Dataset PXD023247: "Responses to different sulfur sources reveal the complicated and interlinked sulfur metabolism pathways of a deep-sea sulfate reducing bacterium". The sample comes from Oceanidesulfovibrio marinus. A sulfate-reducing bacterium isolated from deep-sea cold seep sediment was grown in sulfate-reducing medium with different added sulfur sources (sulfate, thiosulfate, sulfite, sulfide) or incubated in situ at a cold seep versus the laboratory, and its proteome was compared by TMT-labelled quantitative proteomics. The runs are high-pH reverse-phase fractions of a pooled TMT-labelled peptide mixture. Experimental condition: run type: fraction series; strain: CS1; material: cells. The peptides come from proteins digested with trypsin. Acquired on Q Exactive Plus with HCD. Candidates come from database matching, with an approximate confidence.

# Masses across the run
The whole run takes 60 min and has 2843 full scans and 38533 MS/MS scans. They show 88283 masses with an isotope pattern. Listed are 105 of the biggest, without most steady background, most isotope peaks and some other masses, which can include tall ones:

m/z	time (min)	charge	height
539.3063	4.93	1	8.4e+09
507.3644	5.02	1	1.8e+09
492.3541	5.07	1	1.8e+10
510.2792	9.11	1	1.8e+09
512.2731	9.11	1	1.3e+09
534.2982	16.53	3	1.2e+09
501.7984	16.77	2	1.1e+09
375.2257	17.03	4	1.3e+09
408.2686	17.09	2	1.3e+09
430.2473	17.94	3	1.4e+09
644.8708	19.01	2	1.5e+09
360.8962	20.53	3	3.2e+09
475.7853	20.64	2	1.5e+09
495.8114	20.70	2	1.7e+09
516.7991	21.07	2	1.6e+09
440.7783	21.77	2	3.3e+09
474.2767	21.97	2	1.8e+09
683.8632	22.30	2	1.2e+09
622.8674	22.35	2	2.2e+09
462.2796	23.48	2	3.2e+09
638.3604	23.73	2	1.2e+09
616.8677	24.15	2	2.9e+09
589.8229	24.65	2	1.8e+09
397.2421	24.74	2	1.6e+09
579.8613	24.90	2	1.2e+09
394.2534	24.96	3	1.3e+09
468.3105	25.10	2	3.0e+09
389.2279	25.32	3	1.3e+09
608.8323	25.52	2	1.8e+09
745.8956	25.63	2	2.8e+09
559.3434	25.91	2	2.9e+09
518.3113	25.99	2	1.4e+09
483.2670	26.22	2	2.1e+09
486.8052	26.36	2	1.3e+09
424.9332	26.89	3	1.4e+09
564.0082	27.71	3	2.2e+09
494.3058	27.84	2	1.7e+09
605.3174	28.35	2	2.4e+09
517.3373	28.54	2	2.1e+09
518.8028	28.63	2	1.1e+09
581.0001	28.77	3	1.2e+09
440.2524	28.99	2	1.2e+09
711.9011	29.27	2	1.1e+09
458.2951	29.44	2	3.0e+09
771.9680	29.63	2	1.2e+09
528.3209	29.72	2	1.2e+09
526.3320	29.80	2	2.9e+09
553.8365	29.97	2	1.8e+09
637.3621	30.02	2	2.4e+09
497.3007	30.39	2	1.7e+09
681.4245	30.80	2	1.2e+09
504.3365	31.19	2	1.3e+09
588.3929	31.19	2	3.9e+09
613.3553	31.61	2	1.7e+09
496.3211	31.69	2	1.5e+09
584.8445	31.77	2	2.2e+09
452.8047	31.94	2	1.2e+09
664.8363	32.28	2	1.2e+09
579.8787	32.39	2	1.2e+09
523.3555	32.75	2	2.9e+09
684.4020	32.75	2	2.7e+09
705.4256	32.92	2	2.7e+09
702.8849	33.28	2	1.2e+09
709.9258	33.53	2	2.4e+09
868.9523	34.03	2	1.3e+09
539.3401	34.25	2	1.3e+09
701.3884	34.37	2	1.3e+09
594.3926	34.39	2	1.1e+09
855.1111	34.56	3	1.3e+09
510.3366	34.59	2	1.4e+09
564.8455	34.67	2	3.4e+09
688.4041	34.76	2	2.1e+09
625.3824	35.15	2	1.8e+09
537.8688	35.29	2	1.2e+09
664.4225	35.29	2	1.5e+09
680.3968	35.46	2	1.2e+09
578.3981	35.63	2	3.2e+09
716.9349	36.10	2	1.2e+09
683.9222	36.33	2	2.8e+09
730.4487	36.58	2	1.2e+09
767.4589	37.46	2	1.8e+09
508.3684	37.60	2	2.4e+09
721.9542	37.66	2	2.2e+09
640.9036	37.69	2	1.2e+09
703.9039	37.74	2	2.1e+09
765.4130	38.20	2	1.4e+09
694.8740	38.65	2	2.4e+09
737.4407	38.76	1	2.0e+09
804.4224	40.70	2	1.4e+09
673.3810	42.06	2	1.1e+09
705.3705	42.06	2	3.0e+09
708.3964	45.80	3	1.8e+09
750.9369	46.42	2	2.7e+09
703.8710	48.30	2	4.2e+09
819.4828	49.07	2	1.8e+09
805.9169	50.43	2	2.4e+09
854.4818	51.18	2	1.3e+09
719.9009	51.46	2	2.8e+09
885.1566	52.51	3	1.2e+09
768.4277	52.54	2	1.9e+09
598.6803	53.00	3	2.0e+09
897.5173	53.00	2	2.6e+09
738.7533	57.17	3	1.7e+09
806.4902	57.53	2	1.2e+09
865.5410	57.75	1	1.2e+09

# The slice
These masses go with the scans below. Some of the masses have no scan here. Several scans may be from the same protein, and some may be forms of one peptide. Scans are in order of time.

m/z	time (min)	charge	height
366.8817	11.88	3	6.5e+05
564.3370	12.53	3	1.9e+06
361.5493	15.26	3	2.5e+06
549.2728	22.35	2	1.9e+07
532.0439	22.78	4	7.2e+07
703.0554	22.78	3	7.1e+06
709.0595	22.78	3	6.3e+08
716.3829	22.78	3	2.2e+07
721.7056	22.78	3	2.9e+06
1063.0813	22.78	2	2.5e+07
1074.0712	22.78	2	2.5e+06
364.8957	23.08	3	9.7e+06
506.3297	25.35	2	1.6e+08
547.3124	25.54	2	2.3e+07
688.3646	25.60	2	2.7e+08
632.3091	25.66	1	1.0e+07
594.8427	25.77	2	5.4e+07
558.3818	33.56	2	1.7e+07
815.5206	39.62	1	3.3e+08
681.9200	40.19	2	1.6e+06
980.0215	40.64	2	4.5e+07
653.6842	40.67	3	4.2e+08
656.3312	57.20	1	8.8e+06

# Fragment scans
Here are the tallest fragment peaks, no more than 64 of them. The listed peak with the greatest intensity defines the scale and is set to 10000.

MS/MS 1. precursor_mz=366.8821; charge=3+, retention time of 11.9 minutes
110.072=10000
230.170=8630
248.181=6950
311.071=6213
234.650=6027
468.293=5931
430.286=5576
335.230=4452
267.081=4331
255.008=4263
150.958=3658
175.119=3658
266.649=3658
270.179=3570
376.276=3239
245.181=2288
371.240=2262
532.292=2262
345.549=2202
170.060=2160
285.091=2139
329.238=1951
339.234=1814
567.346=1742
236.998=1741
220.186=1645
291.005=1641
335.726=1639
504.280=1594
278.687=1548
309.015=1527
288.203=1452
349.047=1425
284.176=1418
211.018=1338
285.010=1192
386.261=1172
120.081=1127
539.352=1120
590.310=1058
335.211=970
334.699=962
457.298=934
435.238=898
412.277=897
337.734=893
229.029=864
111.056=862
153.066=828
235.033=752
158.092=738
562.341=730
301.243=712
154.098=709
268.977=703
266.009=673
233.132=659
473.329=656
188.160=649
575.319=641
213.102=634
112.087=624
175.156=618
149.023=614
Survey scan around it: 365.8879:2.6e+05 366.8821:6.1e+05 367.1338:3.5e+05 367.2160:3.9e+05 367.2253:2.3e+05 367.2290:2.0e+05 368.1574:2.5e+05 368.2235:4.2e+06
Hits:
1) (+229.16)-VTHPM(+15.99)IR (very strong, 99%)
From: Molybdopterin oxidoreductase (E8L03_02760, A0ABX6NBE6)
Interpreted peaks:
H immonium: 110.072
R-NH3 immonium: 112.087
y1-NH3: 158.092
y1: 175.119
tag ion: 230.170
y4-CH4SO^2+: 234.650
y4^2+: 266.649
b3^2+: 284.176
y2: 288.203
a1: 301.243
b1: 329.238
precursor-CH4SO^3+: 345.549
y3-CH4SO: 371.240
b2-H2O: 412.277
b2: 430.286
y3: 435.238
y4-CH4SO: 468.293
y4: 532.292
a3: 539.352
b3: 567.346

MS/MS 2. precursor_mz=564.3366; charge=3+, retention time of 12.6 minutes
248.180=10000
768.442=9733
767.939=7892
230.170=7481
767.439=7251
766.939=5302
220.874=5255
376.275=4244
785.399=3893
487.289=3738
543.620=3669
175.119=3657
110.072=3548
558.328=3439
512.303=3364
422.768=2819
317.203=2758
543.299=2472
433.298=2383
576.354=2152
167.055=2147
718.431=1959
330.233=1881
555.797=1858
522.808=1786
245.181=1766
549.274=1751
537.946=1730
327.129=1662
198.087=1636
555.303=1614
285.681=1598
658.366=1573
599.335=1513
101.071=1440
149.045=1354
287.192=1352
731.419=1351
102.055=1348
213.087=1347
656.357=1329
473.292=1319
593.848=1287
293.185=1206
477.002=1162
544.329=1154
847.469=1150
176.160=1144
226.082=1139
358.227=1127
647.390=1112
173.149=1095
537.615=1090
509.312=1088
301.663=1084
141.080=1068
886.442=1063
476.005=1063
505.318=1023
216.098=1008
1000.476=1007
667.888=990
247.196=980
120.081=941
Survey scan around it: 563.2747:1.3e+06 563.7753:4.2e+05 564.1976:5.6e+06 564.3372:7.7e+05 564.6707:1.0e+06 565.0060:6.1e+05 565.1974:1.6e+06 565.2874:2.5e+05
Hits:
1) (+229.16)-QK(+229.16)EEAAAEK(+229.16) (very strong, 99%)
From: Small ribosomal subunit protein uS2 (rpsB, A0A6P1ZKW0)
Interpreted peaks:
Q immonium: 101.071
E immonium: 102.055
tag ion: 230.170
a1: 330.233
b1: 358.227
y1: 376.275
b3^2+: 422.768
b4^2+: 487.289
y2: 505.318
b5^2+: 522.808
b6^2+: 558.328
y3: 576.354
b7^2+: 593.848
y4: 647.390
b8^2+: 658.366
y5: 718.431
y6: 847.469

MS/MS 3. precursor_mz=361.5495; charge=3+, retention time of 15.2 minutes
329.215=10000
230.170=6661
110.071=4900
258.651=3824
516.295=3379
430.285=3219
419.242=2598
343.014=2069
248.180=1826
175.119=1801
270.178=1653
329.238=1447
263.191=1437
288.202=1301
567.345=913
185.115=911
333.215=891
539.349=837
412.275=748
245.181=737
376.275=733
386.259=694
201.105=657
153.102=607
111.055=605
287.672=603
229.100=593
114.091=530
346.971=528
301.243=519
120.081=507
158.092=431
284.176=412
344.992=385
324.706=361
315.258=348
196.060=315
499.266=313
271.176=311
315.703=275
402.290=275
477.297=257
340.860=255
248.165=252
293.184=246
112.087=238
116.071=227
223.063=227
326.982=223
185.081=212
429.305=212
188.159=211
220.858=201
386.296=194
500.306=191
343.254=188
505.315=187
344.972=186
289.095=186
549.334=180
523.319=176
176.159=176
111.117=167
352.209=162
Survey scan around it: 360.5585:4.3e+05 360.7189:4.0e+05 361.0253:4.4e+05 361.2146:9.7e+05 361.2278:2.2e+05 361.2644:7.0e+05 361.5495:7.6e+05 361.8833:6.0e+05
Compared with scan 1, the neutral mass is about 16.00 Da lighter. Shared peaks include scan 1's b1, b2, b3, b3^2+, y1 and y2. Moved by the same mass, divided by the ion's charge: scan 1's y3 to 419.242, y4 to 516.295, y4^2+ to 258.651.
Hits:
1) (+229.16)-VTHPMIR (very strong, 99%)
From: Molybdopterin oxidoreductase (E8L03_02760, A0ABX6NBE6)
Interpreted peaks:
H immonium: 110.071
R-NH3 immonium: 112.087
y1-NH3: 158.092
y1: 175.119
internal-PM-CO: 201.105
internal-PM: 229.100
tag ion: 230.170
y4^2+: 258.651
y2-NH3: 271.176
b3^2+: 284.176
y2: 288.202
a1: 301.243
b1: 329.238
a2: 402.290
b2-H2O: 412.275
y3: 419.242
b2: 430.285
y4-NH3: 499.266
y4: 516.295
a3: 539.349
b3-H2O: 549.334
b3: 567.345

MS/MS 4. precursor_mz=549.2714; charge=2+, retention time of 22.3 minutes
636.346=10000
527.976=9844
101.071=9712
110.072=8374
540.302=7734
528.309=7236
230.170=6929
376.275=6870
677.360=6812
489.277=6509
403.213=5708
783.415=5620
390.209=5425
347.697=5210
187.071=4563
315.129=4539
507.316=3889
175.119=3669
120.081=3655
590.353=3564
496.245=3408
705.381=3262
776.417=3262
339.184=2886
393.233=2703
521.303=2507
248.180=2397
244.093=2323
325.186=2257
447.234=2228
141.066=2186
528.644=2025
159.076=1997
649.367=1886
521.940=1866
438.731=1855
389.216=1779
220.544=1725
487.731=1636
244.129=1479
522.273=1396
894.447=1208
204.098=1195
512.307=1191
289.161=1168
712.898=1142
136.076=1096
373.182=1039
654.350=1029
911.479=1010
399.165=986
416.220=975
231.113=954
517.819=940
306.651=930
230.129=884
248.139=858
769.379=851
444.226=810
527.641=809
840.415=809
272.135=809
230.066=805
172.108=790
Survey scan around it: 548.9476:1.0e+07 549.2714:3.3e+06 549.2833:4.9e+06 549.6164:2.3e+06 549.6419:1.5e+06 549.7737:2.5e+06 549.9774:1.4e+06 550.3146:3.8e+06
Hits:
1) ADQFFVTNR (very strong, 99%)
From: Small ribosomal subunit protein uS2 (rpsB, A0A6P1ZKW0)
Interpreted peaks:
Q immonium: 101.071
F immonium: 120.081
a2: 159.076
y1: 175.119
b2: 187.071
y2-NH3: 272.135
y2: 289.161
b3: 315.129
y3-NH3: 373.182
y3: 390.209
y7-H2O^2+: 447.234
y4: 489.277
internal-QFFV: 522.273
y5: 636.346
y6: 783.415
y7-NH3: 894.447
y7: 911.479

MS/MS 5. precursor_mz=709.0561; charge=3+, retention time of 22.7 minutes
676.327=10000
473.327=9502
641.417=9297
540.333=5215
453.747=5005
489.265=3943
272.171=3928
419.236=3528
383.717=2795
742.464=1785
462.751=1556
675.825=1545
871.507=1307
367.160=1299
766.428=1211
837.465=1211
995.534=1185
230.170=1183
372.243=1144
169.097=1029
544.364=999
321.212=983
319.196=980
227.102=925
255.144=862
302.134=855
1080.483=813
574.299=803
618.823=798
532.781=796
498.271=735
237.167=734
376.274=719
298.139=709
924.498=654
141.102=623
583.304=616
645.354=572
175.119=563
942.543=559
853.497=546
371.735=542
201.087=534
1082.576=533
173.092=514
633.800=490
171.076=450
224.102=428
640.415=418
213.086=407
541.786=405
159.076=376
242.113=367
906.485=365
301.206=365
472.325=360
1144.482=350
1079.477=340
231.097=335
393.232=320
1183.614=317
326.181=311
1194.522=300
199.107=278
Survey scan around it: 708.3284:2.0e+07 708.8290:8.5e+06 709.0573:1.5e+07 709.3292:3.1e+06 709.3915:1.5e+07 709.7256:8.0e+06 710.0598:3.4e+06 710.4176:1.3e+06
Hits:
1) (+229.16)-AAPAPEASASTAETPAPK(+229.16) (very strong, 99%)
From: Small ribosomal subunit protein uS2 (rpsB, A0A6P1ZKW0)
Interpreted peaks:
internal-AP-CO: 141.102
internal-AS: 159.076
internal-AP: 169.097
internal-TA: 173.092
internal-TP: 199.107
internal-EA: 201.087
internal-ET-H2O: 213.086
internal-PE: 227.102
tag ion: 230.170
internal-ET: 231.097
y2^2+: 237.167
internal-APE: 298.139
b1: 301.206
internal-TAE: 302.134
y4^2+: 321.212
y5^2+: 371.735
b2: 372.243
y1: 376.274
y2: 473.327
b4: 540.333
y3: 544.364
y4: 641.417
y5: 742.464
b6: 766.428
b7: 837.465
y6-H2O: 853.497
y6: 871.507
b8-H2O: 906.485
b8: 924.498
y7: 942.543
b9: 995.534
b11: 1183.614

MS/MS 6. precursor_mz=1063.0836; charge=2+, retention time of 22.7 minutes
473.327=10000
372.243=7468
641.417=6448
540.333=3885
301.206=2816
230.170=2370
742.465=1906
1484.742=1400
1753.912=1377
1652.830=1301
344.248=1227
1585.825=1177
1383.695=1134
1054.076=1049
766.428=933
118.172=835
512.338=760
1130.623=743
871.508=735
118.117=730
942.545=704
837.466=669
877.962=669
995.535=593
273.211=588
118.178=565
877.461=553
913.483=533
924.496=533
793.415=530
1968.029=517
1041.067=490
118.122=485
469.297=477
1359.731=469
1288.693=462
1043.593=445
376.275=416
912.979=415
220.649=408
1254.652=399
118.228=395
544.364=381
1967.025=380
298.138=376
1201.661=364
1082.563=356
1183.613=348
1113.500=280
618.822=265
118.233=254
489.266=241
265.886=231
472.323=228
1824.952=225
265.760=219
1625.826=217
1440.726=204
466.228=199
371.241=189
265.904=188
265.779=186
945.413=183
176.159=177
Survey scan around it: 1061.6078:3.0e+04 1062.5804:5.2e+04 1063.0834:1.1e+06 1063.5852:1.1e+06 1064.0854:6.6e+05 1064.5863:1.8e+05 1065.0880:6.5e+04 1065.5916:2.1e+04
The same neutral mass as scan 5, at another charge and at about the same time. Shared peaks include that scan's b11, y1, y2, y3, y4, y5, y6 and y7.
Hits:
1) (+229.16)-AAPAPEASASTAETPAPK(+229.16) (very strong, 99%)
From: Small ribosomal subunit protein uS2 (rpsB, A0A6P1ZKW0)
Interpreted peaks:
tag ion: 230.170
a1: 273.211
internal-APE: 298.138
b1: 301.206
a2: 344.248
b2: 372.243
y1: 376.275
internal-PAPEA: 466.228
b3: 469.297
y2: 473.327
a4: 512.338
b4: 540.333
y3: 544.364
y4: 641.417
y5: 742.465
b6: 766.428
y14^2+: 793.415
b7: 837.466
y6: 871.508
y16^2+: 877.461
y16^2+ M+1: 877.962
y17^2+: 912.979
y17^2+ M+1: 913.483
b8: 924.496
y7: 942.545
b9: 995.535
y8: 1043.593
precursor-H2O^2+: 1054.076
b10: 1082.563
y9: 1130.623
b11: 1183.613
y10: 1201.661
b12: 1254.652
y11: 1288.693
y12: 1359.731
b13: 1383.695
b14: 1484.742
y14: 1585.825
b16: 1652.830
y16: 1753.912
y17: 1824.952

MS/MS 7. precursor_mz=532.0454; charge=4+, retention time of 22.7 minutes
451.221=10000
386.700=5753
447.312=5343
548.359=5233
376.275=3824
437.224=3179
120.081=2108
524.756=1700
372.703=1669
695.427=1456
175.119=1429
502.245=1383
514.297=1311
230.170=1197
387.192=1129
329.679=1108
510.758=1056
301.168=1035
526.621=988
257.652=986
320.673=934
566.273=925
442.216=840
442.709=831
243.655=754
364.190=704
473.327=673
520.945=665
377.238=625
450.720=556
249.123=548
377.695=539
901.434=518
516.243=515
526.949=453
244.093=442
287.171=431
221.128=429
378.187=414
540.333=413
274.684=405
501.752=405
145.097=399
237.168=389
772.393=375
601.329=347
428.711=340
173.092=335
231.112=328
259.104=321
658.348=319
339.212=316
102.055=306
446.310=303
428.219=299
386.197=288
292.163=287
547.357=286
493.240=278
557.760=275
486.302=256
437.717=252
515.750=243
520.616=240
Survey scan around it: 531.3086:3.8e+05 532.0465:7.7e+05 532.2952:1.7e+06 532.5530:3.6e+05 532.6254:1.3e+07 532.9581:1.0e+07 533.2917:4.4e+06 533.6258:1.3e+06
Same neutral mass as scan 6, in a different charge state and at about the same time. Recurring here: scan 6's b4, y1 and y2.
Hits:
1) (+229.16)-AAPAPEASASTAETPAPK(+229.16) (weak, 60%)
From: Small ribosomal subunit protein uS2 (rpsB, A0A6P1ZKW0), if the peptide is right
Interpreted peaks:
E immonium: 102.055
tag ion: 230.170
y2^2+: 237.168
y1: 376.275
y2: 473.327
b4: 540.333
y10^2+: 601.329
Probably mixed in: (+229.16)-FHSGNEFTAK(+229.16), 3+, precursor 532.62. Ions: y2 447.312, b2 514.297, y3 548.359, b4 658.348, y4 695.427, b5 772.393, b6 901.434

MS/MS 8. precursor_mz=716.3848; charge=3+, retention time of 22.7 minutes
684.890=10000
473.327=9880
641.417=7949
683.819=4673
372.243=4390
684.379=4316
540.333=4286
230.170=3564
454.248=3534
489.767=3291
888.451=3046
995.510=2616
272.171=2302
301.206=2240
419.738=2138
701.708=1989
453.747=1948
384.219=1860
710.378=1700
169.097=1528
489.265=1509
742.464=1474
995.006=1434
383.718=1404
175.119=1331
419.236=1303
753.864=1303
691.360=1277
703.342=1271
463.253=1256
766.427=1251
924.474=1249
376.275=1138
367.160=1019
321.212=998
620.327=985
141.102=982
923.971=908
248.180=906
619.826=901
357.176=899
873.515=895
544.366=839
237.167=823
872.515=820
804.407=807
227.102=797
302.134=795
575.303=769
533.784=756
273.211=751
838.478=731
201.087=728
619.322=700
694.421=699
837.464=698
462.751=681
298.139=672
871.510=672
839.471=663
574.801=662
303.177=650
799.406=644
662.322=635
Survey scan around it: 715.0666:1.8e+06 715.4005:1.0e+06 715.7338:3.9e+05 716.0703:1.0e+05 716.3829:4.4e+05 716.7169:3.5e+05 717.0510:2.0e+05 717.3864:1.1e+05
Against scan 6, the neutral mass is about 21.98 Da heavier. Recurring here: scan 6's b4, b6, b7, y1, y2, y3, y4 and y5. Moved by the same mass, divided by the ion's charge: scan 6's y14^2+ to 804.407, y16^2+ to 888.451, y17^2+ to 923.971.
Hits:
1) (+229.16)-AAPAPEASASTAETPAPK(+229.16) plus a sodium ion in place of a proton (+21.982 Da), site not determined (strong, 90%)
From: Small ribosomal subunit protein uS2 (rpsB, A0A6P1ZKW0)
Interpreted peaks:
tag ion: 230.170
y2^2+: 237.167
a1: 273.211
internal-APE: 298.139
b1: 301.206
y4^2+: 321.212
b2: 372.243
y1: 376.275
y2: 473.327
b4: 540.333
y3: 544.366
y4: 641.417
y12^2+: 691.360
precursor-H2O^3+: 710.378
y5: 742.464
b6: 766.427
y14^2+: 804.407
b7: 837.464
y16^2+: 888.451
y17^2+: 923.971
y17^2+ M+1: 924.474

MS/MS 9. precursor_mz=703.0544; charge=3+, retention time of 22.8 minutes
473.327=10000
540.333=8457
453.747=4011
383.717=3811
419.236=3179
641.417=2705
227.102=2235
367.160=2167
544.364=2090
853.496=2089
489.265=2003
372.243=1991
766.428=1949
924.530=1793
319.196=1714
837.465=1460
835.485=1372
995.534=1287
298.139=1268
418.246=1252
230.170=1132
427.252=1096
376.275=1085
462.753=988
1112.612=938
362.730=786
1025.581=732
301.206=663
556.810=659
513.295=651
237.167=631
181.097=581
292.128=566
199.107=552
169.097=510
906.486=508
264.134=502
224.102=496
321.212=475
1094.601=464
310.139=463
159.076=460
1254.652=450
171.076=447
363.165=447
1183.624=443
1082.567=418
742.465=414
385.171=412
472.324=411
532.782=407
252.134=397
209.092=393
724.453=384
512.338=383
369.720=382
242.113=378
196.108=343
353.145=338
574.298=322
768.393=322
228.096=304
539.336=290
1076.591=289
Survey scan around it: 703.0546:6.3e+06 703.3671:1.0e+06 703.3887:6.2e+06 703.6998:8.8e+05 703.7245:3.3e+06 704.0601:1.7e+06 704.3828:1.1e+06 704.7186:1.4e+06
Relative to scan 5, this peptide measures about 18.01 Da lighter. The peaks in common include scan 5's b9, y1, y2, y2^2+, y3, y4, y4^2+ and y5. Moved by the same mass: scan 5's y6 to 853.496, y7 to 924.530.
Hits:
1) (+229.16)-AAPAPEASASTAE(-18.01)TPAPK(+229.16) (weak, 60%)
2) (+229.16)-AAPAPEASASTAET(-18.01)PAPK(+229.16) (very weak, 30%)
Same sequence; the site is what is uncertain.
From: Small ribosomal subunit protein uS2 (rpsB, A0A6P1ZKW0)
Interpreted peaks (top candidate):
internal-AS: 159.076
internal-AP: 169.097
internal-TP-H2O: 181.097
internal-TP: 199.107
internal-PE-H2O: 209.092
internal-PE: 227.102
tag ion: 230.170
y2^2+: 237.167
internal-E(-18.01)TP-H2O: 292.128
internal-APE: 298.139
b1: 301.206
internal-E(-18.01)TP: 310.139
y4^2+: 321.212
y5-H2O^2+: 362.730
b2: 372.243
y1: 376.275
internal-PEAS: 385.171
y6-H2O^2+: 418.246
y6^2+: 427.252
y2: 473.327
a4: 512.338
y8^2+: 513.295
b4: 540.333
y3: 544.364
y9^2+: 556.810
y4: 641.417
y5-H2O: 724.453
y5: 742.465
b6: 766.428
y6-H2O: 835.485
b7: 837.465
y6: 853.496
b8-H2O: 906.486
y7: 924.530
b9: 995.534
y8: 1025.581
b10: 1082.567
y9-H2O: 1094.601
y9: 1112.612
b12: 1254.652

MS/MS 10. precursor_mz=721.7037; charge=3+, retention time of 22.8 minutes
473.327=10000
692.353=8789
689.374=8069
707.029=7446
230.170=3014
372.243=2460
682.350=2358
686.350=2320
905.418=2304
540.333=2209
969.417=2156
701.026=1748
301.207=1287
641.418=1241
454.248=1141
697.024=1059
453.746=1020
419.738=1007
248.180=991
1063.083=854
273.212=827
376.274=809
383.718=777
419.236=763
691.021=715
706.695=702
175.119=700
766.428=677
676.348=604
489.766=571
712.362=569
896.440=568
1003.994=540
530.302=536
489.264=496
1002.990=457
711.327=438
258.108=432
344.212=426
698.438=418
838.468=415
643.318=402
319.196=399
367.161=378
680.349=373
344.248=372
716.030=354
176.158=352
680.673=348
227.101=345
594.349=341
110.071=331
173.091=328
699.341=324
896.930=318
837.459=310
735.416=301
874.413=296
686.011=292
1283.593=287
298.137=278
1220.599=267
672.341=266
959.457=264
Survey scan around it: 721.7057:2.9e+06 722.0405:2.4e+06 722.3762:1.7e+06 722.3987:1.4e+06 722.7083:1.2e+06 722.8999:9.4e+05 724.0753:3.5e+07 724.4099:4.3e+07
Hits:
1) (+229.16)-AAPAPEASASTAETPAPK(+229.16) and a calcium ion in place of two protons (+37.947 Da), position not fixed by the fragments (weak, 40%)
From: Small ribosomal subunit protein uS2 (rpsB, A0A6P1ZKW0), if the peptide is right
Interpreted peaks:
tag ion: 230.170
a1: 273.212
internal-APE: 298.137
b1: 301.207
a2: 344.248
b2: 372.243
y1: 376.274
y2: 473.327
b4: 540.333
y4: 641.418
y12^2+: 699.341
precursor-NH3^3+: 716.030
b6: 766.428
b7: 837.459
y16^2+: 896.440

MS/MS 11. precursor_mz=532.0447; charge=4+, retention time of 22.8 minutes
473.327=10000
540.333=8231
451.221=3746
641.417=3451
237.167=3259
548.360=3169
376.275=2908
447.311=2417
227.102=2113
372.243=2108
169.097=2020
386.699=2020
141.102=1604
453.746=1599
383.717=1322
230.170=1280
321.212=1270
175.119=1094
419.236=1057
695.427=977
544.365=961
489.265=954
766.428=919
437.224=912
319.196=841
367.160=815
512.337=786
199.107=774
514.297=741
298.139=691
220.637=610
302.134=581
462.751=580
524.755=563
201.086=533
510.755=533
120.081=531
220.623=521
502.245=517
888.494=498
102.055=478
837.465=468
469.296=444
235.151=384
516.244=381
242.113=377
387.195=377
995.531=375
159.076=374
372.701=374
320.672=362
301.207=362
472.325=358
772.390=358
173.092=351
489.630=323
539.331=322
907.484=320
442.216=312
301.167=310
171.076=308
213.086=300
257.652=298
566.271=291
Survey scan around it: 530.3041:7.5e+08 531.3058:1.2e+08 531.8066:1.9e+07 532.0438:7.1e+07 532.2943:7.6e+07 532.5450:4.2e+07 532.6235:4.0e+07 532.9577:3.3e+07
Same neutral mass as scan 6, in a different charge state and at about the same time. Recurring here: scan 6's b4, b6, b7, b9, y1, y2, y3 and y4.
Hits:
1) (+229.16)-AAPAPEASASTAETPAPK(+229.16) (very strong, 99%)
From: Small ribosomal subunit protein uS2 (rpsB, A0A6P1ZKW0)
Interpreted peaks:
E immonium: 102.055
internal-AP-CO: 141.102
internal-AS: 159.076
internal-AP: 169.097
internal-TA: 173.092
internal-TP: 199.107
internal-EA: 201.086
internal-PE: 227.102
tag ion: 230.170
y2^2+: 237.167
internal-APE: 298.139
b1: 301.207
internal-TAE: 302.134
y4^2+: 321.212
b2: 372.243
y1: 376.275
b3: 469.296
y2: 473.327
a4: 512.337
b4: 540.333
y3: 544.365
y4: 641.417
b6: 766.428
b7: 837.465
b9: 995.531

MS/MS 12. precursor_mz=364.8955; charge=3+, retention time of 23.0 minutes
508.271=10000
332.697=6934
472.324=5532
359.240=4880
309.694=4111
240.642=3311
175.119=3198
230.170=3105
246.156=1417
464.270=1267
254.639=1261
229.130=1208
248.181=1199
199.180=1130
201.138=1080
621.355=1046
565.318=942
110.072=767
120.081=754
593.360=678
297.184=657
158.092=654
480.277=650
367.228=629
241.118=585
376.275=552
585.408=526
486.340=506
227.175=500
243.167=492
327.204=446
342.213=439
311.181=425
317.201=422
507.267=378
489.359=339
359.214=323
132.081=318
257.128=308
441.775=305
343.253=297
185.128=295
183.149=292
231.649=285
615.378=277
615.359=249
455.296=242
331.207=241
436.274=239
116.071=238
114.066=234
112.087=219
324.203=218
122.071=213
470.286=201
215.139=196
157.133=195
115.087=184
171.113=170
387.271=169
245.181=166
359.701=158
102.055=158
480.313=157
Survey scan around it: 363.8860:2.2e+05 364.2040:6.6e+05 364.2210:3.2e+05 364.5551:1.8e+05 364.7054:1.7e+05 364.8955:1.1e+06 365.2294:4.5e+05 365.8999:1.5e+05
Hits:
1) (+229.16)-YVEILAR (weak, 45%)
From: a variant or close relative of Molybdopterin oxidoreductase (E8L03_02760, A0ABX6NBE6), if the peptide is right
Interpreted peaks:
E immonium: 102.055
R-NH3 immonium: 112.087
y1-NH3: 158.092
y1: 175.119
y2-NH3: 229.130
tag ion: 230.170
y2: 246.156
y3-NH3: 342.213
precursor-NH3^3+: 359.214
y3: 359.240
y4-NH3: 455.296
y4: 472.324

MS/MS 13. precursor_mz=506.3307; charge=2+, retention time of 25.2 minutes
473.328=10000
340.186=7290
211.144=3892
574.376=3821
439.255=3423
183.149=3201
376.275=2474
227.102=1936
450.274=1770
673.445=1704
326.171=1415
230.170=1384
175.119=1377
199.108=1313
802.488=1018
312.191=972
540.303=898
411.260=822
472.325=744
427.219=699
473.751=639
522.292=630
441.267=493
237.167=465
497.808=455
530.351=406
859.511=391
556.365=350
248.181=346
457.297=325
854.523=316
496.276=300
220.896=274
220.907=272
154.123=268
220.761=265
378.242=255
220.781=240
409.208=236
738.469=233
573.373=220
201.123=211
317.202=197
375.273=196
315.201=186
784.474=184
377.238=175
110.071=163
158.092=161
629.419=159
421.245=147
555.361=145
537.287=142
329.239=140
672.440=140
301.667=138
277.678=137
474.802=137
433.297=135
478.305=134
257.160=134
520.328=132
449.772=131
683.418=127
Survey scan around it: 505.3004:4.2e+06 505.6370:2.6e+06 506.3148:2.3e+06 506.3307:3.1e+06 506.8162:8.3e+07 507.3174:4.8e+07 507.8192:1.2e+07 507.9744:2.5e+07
Hits:
1) (+229.16)-VQPLAVR (weak, 50%)
From: PilZ domain-containing protein (DQK91_12065, A0A6P1ZFC4), if the peptide is right
Interpreted peaks:
y1-NH3: 158.092
y1: 175.119
tag ion: 230.170
y2-NH3: 257.160
b1: 329.239
b2: 457.297
y5: 555.361
y6: 683.418
b5: 738.469

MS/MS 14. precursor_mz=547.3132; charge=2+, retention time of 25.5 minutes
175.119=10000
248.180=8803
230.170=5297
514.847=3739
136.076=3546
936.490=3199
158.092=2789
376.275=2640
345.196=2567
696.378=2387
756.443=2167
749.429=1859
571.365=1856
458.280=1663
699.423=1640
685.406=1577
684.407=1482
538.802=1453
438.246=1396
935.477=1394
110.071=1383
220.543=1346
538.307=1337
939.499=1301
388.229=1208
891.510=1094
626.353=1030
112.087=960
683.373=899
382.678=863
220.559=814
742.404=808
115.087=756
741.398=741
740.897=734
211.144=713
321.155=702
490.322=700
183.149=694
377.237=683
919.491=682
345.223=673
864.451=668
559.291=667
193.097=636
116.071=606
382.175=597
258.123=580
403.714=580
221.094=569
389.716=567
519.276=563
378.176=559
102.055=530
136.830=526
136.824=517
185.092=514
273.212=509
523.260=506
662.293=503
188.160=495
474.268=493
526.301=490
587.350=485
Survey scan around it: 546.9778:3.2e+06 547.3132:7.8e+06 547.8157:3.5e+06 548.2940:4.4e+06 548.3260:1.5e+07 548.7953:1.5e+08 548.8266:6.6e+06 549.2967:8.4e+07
Hits:
1) (+229.16)-DLIQGYR (very strong, 99%)
From: PilZ domain-containing protein (DQK91_12065, A0A6P1ZFC4)
Interpreted peaks:
R-NH3 immonium: 112.087
Y immonium: 136.076
y1-NH3: 158.092
y1: 175.119
tag ion: 230.170
y2-NH3: 321.155
b1: 345.196
y3-NH3: 378.176
b2: 458.280
y4: 523.260
precursor-H2O^2+: 538.307
precursor-NH3^2+: 538.802
b3: 571.365
b4: 699.423
y6: 749.429
b5: 756.443

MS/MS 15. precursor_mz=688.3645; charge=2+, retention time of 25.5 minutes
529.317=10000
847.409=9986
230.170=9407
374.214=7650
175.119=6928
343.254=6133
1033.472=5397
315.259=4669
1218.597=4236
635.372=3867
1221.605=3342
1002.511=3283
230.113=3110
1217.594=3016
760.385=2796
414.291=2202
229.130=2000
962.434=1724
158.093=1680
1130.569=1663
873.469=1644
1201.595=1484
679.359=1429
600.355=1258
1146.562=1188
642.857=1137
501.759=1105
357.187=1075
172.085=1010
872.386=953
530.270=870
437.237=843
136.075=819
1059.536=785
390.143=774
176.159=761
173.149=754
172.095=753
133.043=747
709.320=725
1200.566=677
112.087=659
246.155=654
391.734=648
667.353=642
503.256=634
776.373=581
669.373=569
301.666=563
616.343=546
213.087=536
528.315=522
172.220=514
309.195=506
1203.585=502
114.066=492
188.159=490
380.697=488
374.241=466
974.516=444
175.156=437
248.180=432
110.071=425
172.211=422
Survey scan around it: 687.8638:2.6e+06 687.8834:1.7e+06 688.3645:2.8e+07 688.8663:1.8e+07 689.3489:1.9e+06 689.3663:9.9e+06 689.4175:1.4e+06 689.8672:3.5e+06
Hits:
1) (+229.16)-IADAC(+57.02)LEGAAR (very strong, 99%)
From: Small ribosomal subunit protein uS2 (rpsB, A0A6P1ZKW0)
Interpreted peaks:
R-NH3 immonium: 112.087
C(cam) immonium: 133.043
y1-NH3: 158.093
y1: 175.119
y2-NH3: 229.130
tag ion: 230.170
y2: 246.155
a1: 315.259
b1: 343.254
y4-NH3: 357.187
y4: 374.214
b2: 414.291
y5: 503.256
b3: 529.317
b4: 600.355
y6: 616.343
precursor-H2O^2+: 679.359
b5: 760.385
y7: 776.373
y8: 847.409
b6: 873.469
y9: 962.434
a7: 974.516
b7: 1002.511
y10: 1033.472
b8: 1059.536
b9: 1130.569

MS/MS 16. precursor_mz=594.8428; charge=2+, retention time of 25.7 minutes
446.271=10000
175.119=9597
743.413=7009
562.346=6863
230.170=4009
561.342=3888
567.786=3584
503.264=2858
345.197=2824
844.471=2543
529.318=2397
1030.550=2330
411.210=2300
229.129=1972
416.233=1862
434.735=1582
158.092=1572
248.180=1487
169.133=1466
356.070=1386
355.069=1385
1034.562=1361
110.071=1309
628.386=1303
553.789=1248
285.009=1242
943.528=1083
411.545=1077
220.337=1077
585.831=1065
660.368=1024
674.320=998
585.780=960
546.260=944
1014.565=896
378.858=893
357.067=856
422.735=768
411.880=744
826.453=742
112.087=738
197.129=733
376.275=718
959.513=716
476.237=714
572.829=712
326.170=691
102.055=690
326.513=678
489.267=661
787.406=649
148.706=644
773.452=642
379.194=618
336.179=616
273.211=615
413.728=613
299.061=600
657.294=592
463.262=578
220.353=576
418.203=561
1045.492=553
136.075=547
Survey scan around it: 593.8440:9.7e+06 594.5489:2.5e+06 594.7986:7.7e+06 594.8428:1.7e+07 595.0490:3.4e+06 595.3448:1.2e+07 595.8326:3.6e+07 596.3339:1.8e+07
Hits:
1) (+229.16)-DAIVDTVAR (very strong, 99%)
From: Small ribosomal subunit protein uS2 (rpsB, A0A6P1ZKW0)
Interpreted peaks:
R-NH3 immonium: 112.087
y1-NH3: 158.092
y1: 175.119
y2-NH3: 229.129
tag ion: 230.170
b1: 345.197
b2: 416.233
y4: 446.271
b3: 529.318
precursor-H2O^2+: 585.831
b4: 628.386
y6: 660.368
b5: 743.413
y7: 773.452
b6-H2O: 826.453
b7: 943.528
b8: 1014.565

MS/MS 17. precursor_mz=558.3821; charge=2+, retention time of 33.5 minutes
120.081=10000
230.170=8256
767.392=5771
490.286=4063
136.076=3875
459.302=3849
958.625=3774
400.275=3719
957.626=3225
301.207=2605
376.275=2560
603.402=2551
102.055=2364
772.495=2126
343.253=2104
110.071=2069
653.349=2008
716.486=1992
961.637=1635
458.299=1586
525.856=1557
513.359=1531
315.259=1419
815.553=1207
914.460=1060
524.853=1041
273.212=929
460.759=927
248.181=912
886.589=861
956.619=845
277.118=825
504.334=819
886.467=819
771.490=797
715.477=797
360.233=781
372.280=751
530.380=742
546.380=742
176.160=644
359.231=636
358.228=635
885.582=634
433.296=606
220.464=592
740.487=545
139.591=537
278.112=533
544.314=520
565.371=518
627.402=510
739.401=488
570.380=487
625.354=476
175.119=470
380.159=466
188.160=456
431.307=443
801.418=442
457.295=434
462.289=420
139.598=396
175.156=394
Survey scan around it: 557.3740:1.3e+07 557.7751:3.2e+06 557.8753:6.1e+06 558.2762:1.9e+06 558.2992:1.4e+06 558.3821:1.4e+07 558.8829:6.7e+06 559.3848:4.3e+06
Hits:
1) (+229.16)-AVLGGIK(+229.16) (very strong, 99%)
From: Small ribosomal subunit protein uS2 (rpsB, A0A6P1ZKW0)
Interpreted peaks:
tag ion: 230.170
a1: 273.212
b1: 301.207
a2: 372.280
y1: 376.275
b2: 400.275
b3: 513.359
y3: 546.380
b4: 570.380
y4: 603.402
b5: 627.402
y5: 716.486
b6: 740.487
y6: 815.553

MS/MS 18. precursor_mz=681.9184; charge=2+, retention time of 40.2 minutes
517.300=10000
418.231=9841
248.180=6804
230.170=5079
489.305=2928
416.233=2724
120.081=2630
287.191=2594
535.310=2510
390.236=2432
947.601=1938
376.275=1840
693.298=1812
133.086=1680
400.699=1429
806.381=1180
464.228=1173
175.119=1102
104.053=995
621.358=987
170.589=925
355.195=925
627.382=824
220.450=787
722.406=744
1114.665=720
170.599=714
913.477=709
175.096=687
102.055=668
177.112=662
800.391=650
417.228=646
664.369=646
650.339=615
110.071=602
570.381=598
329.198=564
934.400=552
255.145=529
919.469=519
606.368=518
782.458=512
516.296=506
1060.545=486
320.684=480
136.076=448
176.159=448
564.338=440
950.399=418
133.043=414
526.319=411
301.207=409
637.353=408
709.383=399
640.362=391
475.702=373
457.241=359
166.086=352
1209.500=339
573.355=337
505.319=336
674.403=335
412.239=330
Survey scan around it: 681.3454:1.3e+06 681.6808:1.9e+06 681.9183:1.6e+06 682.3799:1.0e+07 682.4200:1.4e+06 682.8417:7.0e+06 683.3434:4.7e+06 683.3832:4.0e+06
Hits: no peptide assigned

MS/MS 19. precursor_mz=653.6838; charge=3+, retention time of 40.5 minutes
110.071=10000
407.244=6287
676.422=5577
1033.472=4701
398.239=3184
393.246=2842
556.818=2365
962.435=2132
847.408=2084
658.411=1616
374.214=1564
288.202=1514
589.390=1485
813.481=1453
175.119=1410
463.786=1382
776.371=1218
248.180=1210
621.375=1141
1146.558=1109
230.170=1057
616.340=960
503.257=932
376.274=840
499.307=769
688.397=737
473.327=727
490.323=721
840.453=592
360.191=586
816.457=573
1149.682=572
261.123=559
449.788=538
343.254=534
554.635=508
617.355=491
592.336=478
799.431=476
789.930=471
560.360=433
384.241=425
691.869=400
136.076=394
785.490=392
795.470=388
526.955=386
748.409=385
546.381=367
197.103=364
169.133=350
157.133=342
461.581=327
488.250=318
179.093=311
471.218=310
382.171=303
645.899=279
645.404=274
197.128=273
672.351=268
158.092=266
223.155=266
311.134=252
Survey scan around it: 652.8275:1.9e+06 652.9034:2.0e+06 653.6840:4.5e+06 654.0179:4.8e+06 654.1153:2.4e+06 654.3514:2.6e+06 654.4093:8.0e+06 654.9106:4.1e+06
Against scan 15, the neutral mass is about 583.32 Da heavier. The peaks in common include that scan's y1, y4, y5, y6, y7, y8, y9 and y10.
Hits:
1) (+229.16)-LFVSHIADAC(+57.02)LEGAAR (very strong, 99%)
From: Small ribosomal subunit protein uS2 (rpsB, A0A6P1ZKW0)
Interpreted peaks:
H immonium: 110.071
y1-NH3: 158.092
y1: 175.119
tag ion: 230.170
b1: 343.254
y4: 374.214
b5-H2O^2+: 398.239
b5^2+: 407.244
b6^2+: 463.786
b2: 490.323
b7^2+: 499.307
y5: 503.257
b8^2+: 556.818
b3: 589.390
b9^2+: 592.336
y6: 616.340
b4-H2O: 658.411
b10^2+: 672.351
b4: 676.422
y7: 776.371
a5: 785.490
b5-H2O: 795.470
b5: 813.481
y8: 847.408
y9: 962.435
y10: 1033.472
y11: 1146.558

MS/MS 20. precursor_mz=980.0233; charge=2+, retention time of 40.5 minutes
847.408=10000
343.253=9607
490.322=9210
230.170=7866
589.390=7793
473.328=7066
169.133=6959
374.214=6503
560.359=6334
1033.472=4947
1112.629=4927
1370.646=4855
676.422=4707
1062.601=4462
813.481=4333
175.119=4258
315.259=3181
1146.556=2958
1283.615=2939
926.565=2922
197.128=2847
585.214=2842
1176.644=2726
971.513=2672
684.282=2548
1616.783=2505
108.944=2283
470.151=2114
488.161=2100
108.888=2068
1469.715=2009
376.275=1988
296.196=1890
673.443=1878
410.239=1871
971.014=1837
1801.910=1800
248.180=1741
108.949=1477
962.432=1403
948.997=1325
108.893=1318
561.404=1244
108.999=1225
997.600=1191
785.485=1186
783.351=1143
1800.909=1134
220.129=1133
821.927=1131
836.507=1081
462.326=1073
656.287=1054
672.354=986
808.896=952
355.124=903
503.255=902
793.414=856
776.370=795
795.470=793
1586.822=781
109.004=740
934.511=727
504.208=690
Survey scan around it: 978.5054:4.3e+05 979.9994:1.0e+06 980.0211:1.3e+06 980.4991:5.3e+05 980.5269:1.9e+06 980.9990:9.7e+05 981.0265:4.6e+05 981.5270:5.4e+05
Same neutral mass as scan 19, in a different charge state and at about the same time. Recurring here: that scan's y1, y4, y5, y7, y8, y9, y10 and y11.
Hits:
1) (+229.16)-LFVSHIADAC(+57.02)LEGAAR (very strong, 99%)
From: Small ribosomal subunit protein uS2 (rpsB, A0A6P1ZKW0)
Interpreted peaks:
y1: 175.119
tag ion: 230.170
a1: 315.259
b1: 343.253
y4: 374.214
a2: 462.326
b2: 490.322
y5: 503.255
b3: 589.390
b10^2+: 672.354
b4: 676.422
y7: 776.370
a5: 785.485
b12^2+: 793.414
b5-H2O: 795.470
y15^2+: 808.896
b5: 813.481
b13^2+: 821.927
y8: 847.408
b6: 926.565
y9: 962.432
precursor-H2O^2+: 971.014
precursor-NH3^2+: 971.513
b7: 997.600
y10: 1033.472
b8: 1112.629
y11: 1146.556
y12: 1283.615
y13: 1370.646
y14: 1469.715
y15: 1616.783

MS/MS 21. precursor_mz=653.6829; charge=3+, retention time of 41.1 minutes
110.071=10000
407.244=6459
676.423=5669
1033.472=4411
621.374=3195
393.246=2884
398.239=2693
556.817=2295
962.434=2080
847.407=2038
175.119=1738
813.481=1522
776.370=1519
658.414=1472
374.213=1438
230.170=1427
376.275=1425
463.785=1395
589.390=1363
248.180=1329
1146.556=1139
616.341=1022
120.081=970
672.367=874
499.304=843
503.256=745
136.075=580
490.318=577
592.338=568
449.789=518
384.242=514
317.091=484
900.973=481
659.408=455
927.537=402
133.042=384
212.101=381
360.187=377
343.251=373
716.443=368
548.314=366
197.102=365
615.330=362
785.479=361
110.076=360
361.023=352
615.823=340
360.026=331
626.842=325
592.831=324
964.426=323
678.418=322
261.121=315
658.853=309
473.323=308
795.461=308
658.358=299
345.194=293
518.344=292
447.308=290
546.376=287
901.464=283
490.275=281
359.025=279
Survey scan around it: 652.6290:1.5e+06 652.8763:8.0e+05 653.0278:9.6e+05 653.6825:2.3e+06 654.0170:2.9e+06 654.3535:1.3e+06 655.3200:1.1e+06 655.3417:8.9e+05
The same precursor as scan 19. Recurring here: scan 19's y4, y5, y6, y7, y8, y9, y10 and y11.
Hits:
1) (+229.16)-LFVSHIADAC(+57.02)LEGAAR (very strong, 99%)
From: Small ribosomal subunit protein uS2 (rpsB, A0A6P1ZKW0)
Interpreted peaks:
H immonium: 110.071
F immonium: 120.081
C(cam) immonium: 133.042
y1: 175.119
tag ion: 230.170
b1: 343.251
y4: 374.213
b5-H2O^2+: 398.239
b5^2+: 407.244
b6^2+: 463.785
b2: 490.318
b7^2+: 499.304
y5: 503.256
b8^2+: 556.817
b3: 589.390
b9^2+: 592.338
y6: 616.341
b4-H2O: 658.414
b4: 676.423
y7: 776.370
b5: 813.481
y8: 847.407
y9: 962.434
y10: 1033.472
y11: 1146.556

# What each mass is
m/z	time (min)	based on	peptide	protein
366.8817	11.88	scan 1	(+229.16)-VTHPM(+15.99)IR	Molybdopterin oxidoreductase (A0ABX6NBE6)
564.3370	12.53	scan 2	(+229.16)-QK(+229.16)EEAAAEK(+229.16)	rpsB
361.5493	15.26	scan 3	(+229.16)-VTHPMIR	Molybdopterin oxidoreductase (A0ABX6NBE6)
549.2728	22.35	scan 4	ADQFFVTNR	rpsB
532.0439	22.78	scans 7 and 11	(+229.16)-AAPAPEASASTAETPAPK(+229.16)	rpsB
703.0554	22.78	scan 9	(+229.16)-AAPAPEASASTAE(-18.01)TPAPK(+229.16) (site uncertain)	rpsB
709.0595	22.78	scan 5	(+229.16)-AAPAPEASASTAETPAPK(+229.16)	rpsB
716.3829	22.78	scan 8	(+229.16)-AAPAPEASASTAETPAPK(+229.16) plus a sodium ion in place of a proton (+21.982 Da), site not determined	rpsB
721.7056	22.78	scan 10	(+229.16)-AAPAPEASASTAETPAPK(+229.16) and a calcium ion in place of two protons (+37.947 Da), position not fixed by the fragments (only a guess)	rpsB, if the peptide is right
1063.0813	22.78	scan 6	(+229.16)-AAPAPEASASTAETPAPK(+229.16)	rpsB
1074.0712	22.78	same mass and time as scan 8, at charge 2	(+229.16)-AAPAPEASASTAETPAPK(+229.16), carrying a sodium ion in place of a proton (+21.982 Da) at an undetermined site	rpsB
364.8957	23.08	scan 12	(+229.16)-YVEILAR (only a guess)	a variant or close relative of Molybdopterin oxidoreductase (A0ABX6NBE6), if the peptide is right
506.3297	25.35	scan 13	(+229.16)-VQPLAVR (uncertain)	PilZ domain-containing protein (A0A6P1ZFC4), if the peptide is right
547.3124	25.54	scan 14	(+229.16)-DLIQGYR	PilZ domain-containing protein (A0A6P1ZFC4)
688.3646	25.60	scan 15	(+229.16)-IADAC(+57.02)LEGAAR	rpsB
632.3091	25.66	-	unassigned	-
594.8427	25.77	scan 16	(+229.16)-DAIVDTVAR	rpsB
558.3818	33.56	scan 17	(+229.16)-AVLGGIK(+229.16)	rpsB
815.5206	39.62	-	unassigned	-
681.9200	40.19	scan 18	unassigned	-
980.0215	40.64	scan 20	(+229.16)-LFVSHIADAC(+57.02)LEGAAR	rpsB
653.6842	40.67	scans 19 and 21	(+229.16)-LFVSHIADAC(+57.02)LEGAAR	rpsB
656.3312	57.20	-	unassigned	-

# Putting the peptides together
- Scans 2, 4, 5, 6, 8, 9, 11, 15, 16, 17, 19, 20 and 21: 7 peptides of Small ribosomal subunit protein uS2 (rpsB, A0A6P1ZKW0). These scans cover residues 55-63, 87-95, 146-152, 212-227, 235-243 and 249-266 of its 313 residues. Scans 7 and 10 may belong here too.